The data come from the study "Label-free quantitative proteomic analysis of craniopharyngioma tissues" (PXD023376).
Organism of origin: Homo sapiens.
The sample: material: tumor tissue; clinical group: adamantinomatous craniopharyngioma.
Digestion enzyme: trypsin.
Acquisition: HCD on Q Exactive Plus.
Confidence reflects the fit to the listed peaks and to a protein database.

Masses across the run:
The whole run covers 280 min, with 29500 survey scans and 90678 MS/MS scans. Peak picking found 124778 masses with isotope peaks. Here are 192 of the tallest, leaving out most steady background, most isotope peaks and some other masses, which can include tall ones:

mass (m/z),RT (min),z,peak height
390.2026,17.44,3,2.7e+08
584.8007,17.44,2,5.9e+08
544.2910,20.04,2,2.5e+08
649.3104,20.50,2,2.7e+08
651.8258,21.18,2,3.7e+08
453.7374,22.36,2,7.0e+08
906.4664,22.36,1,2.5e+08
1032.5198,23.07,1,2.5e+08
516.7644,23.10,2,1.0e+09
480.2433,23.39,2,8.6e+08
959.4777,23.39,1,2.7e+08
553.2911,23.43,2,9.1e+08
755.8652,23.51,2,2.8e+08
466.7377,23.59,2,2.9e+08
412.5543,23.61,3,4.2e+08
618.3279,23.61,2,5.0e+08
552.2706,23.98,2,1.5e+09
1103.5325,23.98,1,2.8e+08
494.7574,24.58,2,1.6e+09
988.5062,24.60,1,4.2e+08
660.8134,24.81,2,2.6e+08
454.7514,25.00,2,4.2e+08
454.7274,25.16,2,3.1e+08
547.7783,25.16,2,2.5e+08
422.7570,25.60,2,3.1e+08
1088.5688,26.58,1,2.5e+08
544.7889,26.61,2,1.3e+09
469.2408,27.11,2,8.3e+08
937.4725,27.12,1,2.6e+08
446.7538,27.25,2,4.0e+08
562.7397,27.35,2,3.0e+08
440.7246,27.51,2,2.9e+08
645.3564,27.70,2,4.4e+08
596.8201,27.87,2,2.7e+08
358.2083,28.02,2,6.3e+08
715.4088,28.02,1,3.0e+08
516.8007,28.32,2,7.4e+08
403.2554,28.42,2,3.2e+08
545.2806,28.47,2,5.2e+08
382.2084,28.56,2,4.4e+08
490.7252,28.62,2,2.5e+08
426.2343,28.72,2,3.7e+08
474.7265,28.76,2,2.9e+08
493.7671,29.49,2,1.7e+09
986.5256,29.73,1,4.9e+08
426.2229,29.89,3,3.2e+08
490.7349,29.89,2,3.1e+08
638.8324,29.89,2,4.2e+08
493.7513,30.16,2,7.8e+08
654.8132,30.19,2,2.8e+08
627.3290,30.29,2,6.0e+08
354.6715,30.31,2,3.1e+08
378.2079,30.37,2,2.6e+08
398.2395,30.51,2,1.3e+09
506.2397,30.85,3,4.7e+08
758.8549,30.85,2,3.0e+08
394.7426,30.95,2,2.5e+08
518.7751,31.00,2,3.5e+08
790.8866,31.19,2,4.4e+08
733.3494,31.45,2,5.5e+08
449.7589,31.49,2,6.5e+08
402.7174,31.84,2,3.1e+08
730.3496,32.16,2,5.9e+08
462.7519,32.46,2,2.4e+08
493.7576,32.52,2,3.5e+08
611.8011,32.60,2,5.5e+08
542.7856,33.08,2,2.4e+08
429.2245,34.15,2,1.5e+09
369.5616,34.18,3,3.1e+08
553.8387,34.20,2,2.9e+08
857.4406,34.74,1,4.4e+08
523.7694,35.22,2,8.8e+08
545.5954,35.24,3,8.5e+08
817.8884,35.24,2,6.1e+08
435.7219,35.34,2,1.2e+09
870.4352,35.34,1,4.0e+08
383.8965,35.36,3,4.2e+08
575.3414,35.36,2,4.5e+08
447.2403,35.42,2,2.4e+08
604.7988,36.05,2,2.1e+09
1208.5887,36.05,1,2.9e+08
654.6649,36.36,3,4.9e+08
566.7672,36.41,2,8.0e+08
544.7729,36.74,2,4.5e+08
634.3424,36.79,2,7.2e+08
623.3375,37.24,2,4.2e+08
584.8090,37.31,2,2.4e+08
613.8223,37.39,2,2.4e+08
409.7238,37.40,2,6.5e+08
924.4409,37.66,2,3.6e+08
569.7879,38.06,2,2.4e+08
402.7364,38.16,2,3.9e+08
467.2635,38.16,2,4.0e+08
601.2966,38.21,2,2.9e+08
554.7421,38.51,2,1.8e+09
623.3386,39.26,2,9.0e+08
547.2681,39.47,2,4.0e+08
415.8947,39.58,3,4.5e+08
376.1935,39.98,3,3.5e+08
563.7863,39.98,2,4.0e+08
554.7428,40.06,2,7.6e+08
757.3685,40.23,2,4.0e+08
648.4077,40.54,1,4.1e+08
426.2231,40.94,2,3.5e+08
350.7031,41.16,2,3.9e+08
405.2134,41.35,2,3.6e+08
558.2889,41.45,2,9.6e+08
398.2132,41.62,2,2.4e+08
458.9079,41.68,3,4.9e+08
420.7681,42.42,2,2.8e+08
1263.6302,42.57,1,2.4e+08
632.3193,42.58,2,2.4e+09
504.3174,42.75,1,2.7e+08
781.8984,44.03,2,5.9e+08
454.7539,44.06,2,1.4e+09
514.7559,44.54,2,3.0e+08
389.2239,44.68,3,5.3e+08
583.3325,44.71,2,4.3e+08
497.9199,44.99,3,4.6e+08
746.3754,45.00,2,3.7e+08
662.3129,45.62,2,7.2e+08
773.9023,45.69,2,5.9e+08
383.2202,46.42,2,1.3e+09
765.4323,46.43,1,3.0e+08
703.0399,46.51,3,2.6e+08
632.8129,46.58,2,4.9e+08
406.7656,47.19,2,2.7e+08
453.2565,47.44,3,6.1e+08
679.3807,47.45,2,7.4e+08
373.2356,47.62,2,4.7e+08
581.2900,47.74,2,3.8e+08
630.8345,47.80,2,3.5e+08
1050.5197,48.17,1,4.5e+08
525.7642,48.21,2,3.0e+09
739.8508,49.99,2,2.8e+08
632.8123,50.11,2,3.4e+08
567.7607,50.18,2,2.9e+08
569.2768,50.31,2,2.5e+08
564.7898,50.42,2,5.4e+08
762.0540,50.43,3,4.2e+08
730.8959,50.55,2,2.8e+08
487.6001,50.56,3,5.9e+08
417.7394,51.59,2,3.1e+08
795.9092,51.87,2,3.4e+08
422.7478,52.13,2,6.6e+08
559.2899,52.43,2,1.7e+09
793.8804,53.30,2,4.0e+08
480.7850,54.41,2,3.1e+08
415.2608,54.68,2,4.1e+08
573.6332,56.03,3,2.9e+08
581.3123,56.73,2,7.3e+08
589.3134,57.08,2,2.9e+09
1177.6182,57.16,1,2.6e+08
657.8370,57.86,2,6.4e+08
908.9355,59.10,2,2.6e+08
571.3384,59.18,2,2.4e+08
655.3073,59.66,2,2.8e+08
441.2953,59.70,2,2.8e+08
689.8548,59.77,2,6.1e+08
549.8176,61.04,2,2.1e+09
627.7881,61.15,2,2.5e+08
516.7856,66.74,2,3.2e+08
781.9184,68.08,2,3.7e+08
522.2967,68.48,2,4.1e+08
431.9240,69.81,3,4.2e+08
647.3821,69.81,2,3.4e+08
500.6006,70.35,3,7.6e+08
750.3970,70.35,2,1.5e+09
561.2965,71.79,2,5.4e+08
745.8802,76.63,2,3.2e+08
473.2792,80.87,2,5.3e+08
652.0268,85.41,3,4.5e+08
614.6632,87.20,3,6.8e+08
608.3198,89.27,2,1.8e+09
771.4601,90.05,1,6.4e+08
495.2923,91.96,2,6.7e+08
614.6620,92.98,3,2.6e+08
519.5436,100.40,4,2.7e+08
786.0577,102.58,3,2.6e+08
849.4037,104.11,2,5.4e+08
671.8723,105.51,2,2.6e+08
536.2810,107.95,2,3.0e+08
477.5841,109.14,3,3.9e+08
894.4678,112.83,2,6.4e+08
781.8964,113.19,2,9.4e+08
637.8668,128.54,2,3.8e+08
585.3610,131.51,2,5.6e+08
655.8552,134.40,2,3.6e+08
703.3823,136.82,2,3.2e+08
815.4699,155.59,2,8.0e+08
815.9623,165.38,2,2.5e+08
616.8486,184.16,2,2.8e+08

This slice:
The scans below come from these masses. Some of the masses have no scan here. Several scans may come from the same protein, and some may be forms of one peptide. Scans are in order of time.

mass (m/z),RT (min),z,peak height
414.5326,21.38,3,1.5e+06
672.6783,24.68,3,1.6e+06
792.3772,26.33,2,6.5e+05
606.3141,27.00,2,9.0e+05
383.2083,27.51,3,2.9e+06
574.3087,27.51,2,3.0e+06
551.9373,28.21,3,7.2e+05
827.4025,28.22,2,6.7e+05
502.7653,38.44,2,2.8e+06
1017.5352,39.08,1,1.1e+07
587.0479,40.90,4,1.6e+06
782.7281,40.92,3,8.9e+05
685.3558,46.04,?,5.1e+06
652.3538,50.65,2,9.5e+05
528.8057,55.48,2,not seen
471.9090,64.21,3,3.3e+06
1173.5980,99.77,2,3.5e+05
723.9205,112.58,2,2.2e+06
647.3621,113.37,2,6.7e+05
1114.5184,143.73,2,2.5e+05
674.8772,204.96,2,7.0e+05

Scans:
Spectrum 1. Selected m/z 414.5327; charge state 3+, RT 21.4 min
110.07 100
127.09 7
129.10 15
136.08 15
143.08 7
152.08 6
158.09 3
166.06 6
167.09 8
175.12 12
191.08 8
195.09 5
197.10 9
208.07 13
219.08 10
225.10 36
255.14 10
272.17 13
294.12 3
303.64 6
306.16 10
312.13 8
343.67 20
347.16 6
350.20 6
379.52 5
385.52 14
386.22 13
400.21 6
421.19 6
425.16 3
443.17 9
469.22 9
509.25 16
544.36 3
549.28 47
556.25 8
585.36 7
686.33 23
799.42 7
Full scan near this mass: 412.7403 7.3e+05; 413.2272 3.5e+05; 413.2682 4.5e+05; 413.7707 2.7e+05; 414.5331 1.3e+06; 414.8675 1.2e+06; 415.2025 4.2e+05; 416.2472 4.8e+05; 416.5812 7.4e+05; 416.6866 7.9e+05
Peaks accounted for: 110.07: imm(H) | 136.08: imm(Y) | 158.09: y1-NH3 | 175.12: y1 | 191.08: int SM-CO | 197.10: a2 | 219.08: int SM | 225.10: b2 | 255.14: y2-NH3 | 272.17: y2 | 294.12: b3-H2O | 312.13: b3 | 343.67: y5++ | 347.16: b6++ | 385.52: y9+++ | 386.22: y3 | 400.21: y6++ | 425.16: b4-H2O | 443.17: b4 | 469.22: int HSMI | 509.25: y8++ | 549.28: y4 | 556.25: b5 | 686.33: y5 | 799.42: y6
Sequences that fit: {"SHSMIHYNPR": "99%"}

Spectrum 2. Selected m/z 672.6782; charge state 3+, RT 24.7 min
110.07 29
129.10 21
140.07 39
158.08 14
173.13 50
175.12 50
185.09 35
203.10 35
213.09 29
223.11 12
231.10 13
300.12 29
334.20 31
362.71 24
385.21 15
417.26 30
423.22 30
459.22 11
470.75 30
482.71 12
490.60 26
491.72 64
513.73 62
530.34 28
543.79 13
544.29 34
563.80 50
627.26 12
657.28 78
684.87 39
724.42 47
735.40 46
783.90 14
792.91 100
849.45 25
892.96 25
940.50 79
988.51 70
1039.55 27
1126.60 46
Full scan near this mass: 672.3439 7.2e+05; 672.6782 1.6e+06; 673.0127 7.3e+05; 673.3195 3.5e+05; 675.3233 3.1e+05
Peaks accounted for: 175.12: y1 | 185.09: b2-H2O | 203.10: b2 | 300.12: b3-H2O | 735.40: y12++ | 849.45: y14++
Sequences that fit: {"TTDDIVLDRPEDTRGRR selected as M+1": "70%", "something unlisted": "30%"}

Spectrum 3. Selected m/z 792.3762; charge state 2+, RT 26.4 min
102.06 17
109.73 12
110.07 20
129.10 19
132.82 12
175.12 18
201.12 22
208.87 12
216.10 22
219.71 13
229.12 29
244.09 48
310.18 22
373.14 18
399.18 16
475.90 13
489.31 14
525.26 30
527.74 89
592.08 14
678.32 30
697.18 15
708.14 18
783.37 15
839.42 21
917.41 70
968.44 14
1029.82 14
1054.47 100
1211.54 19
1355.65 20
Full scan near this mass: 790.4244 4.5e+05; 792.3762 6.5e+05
Peaks accounted for: 102.06: imm(E) | 110.07: imm(H) | 175.12: y1 | 201.12: a2 | 229.12: b2 | 527.74: y9++ | 678.32: y12++ | 783.37: parent-H2O++ | 917.41: y8 | 1054.47: y9 | 1211.54: b11
Sequences that fit: {"VETSLHC(+57.02)AESPTPR": "90%"}

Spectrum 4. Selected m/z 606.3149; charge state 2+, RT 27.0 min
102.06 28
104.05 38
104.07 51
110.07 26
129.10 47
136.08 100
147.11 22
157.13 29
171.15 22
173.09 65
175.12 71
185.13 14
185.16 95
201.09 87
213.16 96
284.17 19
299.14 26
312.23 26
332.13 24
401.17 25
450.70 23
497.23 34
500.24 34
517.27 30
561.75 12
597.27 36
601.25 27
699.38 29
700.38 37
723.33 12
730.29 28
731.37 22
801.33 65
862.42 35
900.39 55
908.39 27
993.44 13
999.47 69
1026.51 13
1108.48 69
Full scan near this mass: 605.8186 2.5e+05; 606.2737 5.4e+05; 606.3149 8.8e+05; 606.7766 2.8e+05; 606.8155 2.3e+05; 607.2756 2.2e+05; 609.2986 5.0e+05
Peaks accounted for: 102.06: imm(E) | 110.07: imm(H) | 173.09: int AE-CO | 175.12: y1 | 185.16: a2 | 201.09: int AE | 213.16: b2 | 312.23: b3 | 401.17: y6++ | 450.70: y7++ | 500.24: y8++ | 601.25: y4 | 730.29: y5 | 801.33: y6 | 900.39: y7 | 999.47: y8
Sequences that fit: {"LVVVAEHC(+57.02)ER": "99%"}

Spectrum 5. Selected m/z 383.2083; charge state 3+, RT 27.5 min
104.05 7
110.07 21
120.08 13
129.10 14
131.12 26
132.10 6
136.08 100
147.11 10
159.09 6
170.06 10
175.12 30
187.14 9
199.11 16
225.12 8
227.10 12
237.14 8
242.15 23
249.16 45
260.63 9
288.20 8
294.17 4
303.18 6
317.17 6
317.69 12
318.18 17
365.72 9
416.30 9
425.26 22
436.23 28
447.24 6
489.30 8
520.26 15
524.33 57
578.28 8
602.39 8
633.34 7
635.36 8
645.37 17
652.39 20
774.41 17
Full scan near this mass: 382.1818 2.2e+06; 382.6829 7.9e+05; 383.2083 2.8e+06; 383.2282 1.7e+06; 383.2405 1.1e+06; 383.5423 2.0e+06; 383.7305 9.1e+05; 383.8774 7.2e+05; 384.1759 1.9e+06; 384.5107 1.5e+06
Peaks accounted for: 136.08: imm(Y) | 175.12: y1 | 249.16: a2 | 416.30: y3 | 436.23: y7++ | 645.37: y5 | 774.41: y6
Sequences that fit: {"YLPENDLKR": "99%"}

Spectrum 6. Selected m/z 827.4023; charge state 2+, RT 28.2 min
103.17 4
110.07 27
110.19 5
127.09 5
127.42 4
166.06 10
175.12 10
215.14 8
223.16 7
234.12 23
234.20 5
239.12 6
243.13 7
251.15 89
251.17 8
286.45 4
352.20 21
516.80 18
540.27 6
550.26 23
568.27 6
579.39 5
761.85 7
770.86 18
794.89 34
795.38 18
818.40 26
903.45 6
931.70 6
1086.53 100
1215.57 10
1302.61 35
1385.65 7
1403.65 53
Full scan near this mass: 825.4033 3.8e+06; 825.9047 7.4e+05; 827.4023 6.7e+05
Peaks accounted for: 110.07: imm(H) | 175.12: y1 | 223.16: a2 | 239.12: int HT | 251.15: b2 | 352.20: b3 | 540.27: a5 | 550.26: b5-H2O | 568.27: b5 | 761.85: y14-H2O++ | 770.86: y14++ | 818.40: parent-H2O++ | 1086.53: y10 | 1215.57: y11 | 1302.61: y12 | 1385.65: y13-H2O | 1403.65: y13
Sequences that fit: {"LHTSEPGASTQPLC(+57.02)R": "90%"}

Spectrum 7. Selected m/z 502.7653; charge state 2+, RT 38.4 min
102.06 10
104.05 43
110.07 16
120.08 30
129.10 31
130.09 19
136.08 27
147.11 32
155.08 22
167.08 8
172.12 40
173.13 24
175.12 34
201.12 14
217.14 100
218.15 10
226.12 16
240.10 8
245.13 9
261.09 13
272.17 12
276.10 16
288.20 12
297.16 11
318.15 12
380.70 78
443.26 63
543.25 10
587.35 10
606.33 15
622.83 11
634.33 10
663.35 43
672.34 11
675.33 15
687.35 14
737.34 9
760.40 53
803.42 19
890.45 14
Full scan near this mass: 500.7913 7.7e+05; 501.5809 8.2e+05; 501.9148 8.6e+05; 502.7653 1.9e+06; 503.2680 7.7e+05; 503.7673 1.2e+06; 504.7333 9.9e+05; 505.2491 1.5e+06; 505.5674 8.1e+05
Peaks accounted for: 104.05: imm(M) | 129.10: y1-H2O | 130.09: y1-NH3 | 136.08: imm(Y) | 147.11: y1 | 155.08: int PG | 201.12: y2-NH3 | 217.14: a2 | 218.15: y2 | 226.12: int PQ | 245.13: b2 | 297.16: int PQA | 318.15: int PGY | 380.70: y7++ | 443.26: y4 | 543.25: int PGYPQ | 606.33: y5 | 663.35: y6 | 760.40: y7
Sequences that fit: {"MIPGYPQAK": "99%"}

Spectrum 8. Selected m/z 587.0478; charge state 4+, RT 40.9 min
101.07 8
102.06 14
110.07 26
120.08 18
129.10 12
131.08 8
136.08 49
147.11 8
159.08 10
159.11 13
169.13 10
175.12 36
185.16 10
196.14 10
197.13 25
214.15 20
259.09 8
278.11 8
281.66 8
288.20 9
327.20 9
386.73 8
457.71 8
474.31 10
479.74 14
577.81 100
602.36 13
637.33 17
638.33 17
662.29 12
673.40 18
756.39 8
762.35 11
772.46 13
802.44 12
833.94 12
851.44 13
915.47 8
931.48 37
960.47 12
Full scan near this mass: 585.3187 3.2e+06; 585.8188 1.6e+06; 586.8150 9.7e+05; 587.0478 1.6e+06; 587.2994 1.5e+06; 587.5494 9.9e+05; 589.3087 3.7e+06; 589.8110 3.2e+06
Peaks accounted for: 101.07: imm(Q) | 110.07: imm(H) | 136.08: imm(Y) | 175.12: y1 | 281.66: y4++ | 288.20: y2 | 386.73: y6++ | 772.46: y6 | 833.94: y15++ | 915.47: y16++
Sequences that fit: {"GGSQSVYGVDQTHSGLPLHHIR": "90%"}

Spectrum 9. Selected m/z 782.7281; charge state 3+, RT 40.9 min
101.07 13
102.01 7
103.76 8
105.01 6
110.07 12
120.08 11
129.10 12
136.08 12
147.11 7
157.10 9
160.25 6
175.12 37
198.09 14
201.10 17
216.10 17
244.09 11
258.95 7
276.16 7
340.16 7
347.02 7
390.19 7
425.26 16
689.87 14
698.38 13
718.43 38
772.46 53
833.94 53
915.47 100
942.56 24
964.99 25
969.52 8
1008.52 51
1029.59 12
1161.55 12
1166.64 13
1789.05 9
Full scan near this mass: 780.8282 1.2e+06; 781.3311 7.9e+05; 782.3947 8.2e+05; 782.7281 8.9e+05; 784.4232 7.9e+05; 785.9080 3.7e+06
Peaks accounted for: 101.07: imm(Q) | 110.07: imm(H) | 129.10: int GV-CO | 136.08: imm(Y) | 157.10: int GV | 175.12: y1 | 198.09: int SQ-H2O | 216.10: int SQ | 244.09: int DQ | 425.26: y3 | 689.87: y12-NH3++ | 698.38: y12++ | 772.46: y6 | 833.94: y15++ | 915.47: y16++ | 942.56: y8 | 964.99: y17++ | 1008.52: y18++ | 1029.59: y9 | 1166.64: y10
Sequences that fit: {"GGSQSVYGVDQTHSGLPLHHIR selected as M+1": "95%"}

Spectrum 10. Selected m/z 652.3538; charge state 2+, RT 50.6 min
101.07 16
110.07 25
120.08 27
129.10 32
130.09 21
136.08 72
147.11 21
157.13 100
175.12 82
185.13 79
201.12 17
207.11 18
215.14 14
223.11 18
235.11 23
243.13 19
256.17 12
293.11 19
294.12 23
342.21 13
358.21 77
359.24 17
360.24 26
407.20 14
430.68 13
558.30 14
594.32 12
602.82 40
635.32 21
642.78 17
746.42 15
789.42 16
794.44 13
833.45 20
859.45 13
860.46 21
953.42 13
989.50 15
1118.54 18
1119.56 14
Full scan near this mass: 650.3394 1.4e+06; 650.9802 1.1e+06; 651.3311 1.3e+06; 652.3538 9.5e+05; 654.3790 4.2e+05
Peaks accounted for: 101.07: imm(Q) | 120.08: imm(F) | 129.10: y1-H2O | 130.09: y1-NH3 | 147.11: y1 | 157.13: a2 | 185.13: b2 | 256.17: b3 | 358.21: y4 | 746.42: y7 | 833.45: y8
Sequences that fit: {"IAASQSFLQPGGK": "99%"}

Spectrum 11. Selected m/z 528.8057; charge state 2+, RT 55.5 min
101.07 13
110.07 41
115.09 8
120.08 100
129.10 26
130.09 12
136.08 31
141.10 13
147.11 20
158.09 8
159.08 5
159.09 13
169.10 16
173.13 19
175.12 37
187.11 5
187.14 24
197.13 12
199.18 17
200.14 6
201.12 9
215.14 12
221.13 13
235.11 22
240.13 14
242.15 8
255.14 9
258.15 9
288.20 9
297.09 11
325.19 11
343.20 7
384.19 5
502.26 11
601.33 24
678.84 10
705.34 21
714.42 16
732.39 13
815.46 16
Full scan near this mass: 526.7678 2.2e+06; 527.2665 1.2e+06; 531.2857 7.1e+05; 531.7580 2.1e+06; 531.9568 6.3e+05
Peaks accounted for: 101.07: a2 | 158.09: y1-NH3 | 175.12: y1 | 242.15: b3 | 325.19: b4-H2O | 343.20: b4 | 384.19: y3-NH3 | 502.26: y4 | 601.33: y5 | 714.42: y6 | 815.46: y7
Sequences that fit: {"AGLTIVTPER": "99%"}

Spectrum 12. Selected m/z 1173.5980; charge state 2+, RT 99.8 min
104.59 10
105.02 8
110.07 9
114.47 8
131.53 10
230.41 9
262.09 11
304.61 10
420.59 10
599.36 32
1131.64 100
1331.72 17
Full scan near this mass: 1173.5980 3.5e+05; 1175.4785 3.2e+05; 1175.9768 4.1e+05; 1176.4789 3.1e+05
Peaks accounted for: 262.09: b2 | 599.36: y5 | 1131.64: y11 | 1331.72: y13
Sequences that fit: {"TC(+57.02)IAQQQGGAAEPGPAPIPVEVR": "60%", "something unlisted": "40%"}

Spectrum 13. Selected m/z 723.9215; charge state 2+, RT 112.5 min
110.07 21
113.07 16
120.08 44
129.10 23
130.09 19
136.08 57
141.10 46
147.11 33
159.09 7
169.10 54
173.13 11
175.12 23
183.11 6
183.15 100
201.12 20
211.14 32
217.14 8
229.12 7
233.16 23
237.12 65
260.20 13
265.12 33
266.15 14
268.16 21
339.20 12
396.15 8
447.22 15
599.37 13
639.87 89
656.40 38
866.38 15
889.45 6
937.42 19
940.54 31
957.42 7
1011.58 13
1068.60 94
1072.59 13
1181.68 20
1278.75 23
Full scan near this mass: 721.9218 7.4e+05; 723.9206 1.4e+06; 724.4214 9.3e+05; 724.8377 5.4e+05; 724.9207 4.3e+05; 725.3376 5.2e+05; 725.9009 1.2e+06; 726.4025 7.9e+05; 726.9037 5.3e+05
Peaks accounted for: 129.10: y1-H2O | 130.09: y1-NH3 | 141.10: a2 | 147.11: y1 | 169.10: b2 | 183.15: int PL-CO | 211.14: int PL | 260.20: y2 | 266.15: b3 | 268.16: int PLG | 339.20: int APLG | 599.37: y5 | 639.87: y13++ | 656.40: y6 | 940.54: y9 | 1011.58: y10 | 1068.60: y11 | 1181.68: y12 | 1278.75: y13
Sequences that fit: {"PAPLGAGNLGPELIK": "99%"}

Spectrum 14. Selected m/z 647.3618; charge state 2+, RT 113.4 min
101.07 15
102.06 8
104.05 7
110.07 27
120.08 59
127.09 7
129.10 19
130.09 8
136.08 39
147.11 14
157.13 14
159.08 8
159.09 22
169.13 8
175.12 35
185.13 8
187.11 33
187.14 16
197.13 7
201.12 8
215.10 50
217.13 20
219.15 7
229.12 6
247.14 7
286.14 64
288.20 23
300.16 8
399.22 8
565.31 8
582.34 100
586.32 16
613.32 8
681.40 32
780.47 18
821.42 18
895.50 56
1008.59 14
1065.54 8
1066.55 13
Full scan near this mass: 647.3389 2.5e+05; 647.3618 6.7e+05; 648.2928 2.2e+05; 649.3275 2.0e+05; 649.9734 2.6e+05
Peaks accounted for: 157.13: int AI-CO | 169.13: int VP-CO | 175.12: y1 | 185.13: int AI | 187.11: a2 | 197.13: int VP | 201.12: int ID-CO | 215.10: b2 | 229.12: int ID | 286.14: b3 | 300.16: int AID | 399.22: b4 | 565.31: y5-NH3 | 582.34: y5 | 613.32: b6 | 681.40: y6 | 780.47: y7 | 895.50: y8 | 1008.59: y9
Sequences that fit: {"DVAIDVVPPNVR": "99%"}

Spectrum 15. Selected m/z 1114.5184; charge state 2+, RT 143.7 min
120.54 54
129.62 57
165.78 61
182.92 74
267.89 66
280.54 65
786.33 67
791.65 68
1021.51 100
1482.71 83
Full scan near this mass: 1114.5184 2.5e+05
Peaks accounted for: 1021.51: y9 | 1482.71: y13
Sequences that fit: {"KMMDTHGSWMKDAVYNSPK selected as M+2": "30%", "something unlisted": "70%"}

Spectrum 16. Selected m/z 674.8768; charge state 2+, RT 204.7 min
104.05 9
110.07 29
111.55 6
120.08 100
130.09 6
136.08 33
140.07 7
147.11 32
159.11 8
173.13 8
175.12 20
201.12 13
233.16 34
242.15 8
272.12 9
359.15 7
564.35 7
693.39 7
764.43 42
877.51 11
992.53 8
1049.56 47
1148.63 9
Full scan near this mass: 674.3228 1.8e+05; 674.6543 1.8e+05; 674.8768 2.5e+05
Peaks accounted for: 136.08: imm(Y) | 173.13: a2 | 175.12: y1 | 201.12: b2 | 272.12: int VGD | 359.15: int SVGD | 564.35: y4 | 693.39: y5 | 764.43: y6 | 877.51: y7 | 992.53: y8 | 1049.56: y9 | 1148.63: y10
Sequences that fit: {"LSVGDLAELLYR": "99%"}

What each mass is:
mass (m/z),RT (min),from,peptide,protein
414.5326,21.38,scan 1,SHSMIHYNPR,OLFML1
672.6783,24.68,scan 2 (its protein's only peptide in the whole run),TTDDIVLDRPEDTRGRR selected as M+1 (uncertain),"SZT2, if the peptide is right (rests on one peptide)"
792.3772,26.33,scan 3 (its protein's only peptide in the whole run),VETSLHC(+57.02)AESPTPR,C17orf100 (rests on one peptide)
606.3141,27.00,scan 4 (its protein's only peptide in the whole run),LVVVAEHC(+57.02)ER,TBCK (rests on one peptide)
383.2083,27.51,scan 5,YLPENDLKR,PPP6C
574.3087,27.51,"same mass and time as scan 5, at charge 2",YLPENDLKR,PPP6C
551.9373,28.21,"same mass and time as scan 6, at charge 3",LHTSEPGASTQPLC(+57.02)R,LRRC14
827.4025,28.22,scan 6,LHTSEPGASTQPLC(+57.02)R,LRRC14
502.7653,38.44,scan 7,MIPGYPQAK,ANO10
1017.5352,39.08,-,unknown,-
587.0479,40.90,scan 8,GGSQSVYGVDQTHSGLPLHHIR,CFLAR
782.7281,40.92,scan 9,GGSQSVYGVDQTHSGLPLHHIR selected as M+1,CFLAR
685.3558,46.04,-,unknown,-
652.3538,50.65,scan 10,IAASQSFLQPGGK,TLN1
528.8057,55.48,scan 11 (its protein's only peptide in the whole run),AGLTIVTPER,ADAP2 (rests on one peptide)
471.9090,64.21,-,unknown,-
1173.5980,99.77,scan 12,TC(+57.02)IAQQQGGAAEPGPAPIPVEVR (uncertain),"LRRC14, if the peptide is right"
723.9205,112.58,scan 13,PAPLGAGNLGPELIK,DPCD
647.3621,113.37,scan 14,DVAIDVVPPNVR,CFLAR
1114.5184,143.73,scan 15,KMMDTHGSWMKDAVYNSPK selected as M+2 (only a guess),"OLFML1, if the peptide is right"
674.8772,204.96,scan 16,LSVGDLAELLYR,CFLAR

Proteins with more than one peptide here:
- Scans 8, 9, 14 and 16: 3 peptides of CASP8 and FADD-like apoptosis regulator (CFLAR, O15519). These scans cover residues 27-38, 50-61 and 316-337 of its 480 residues.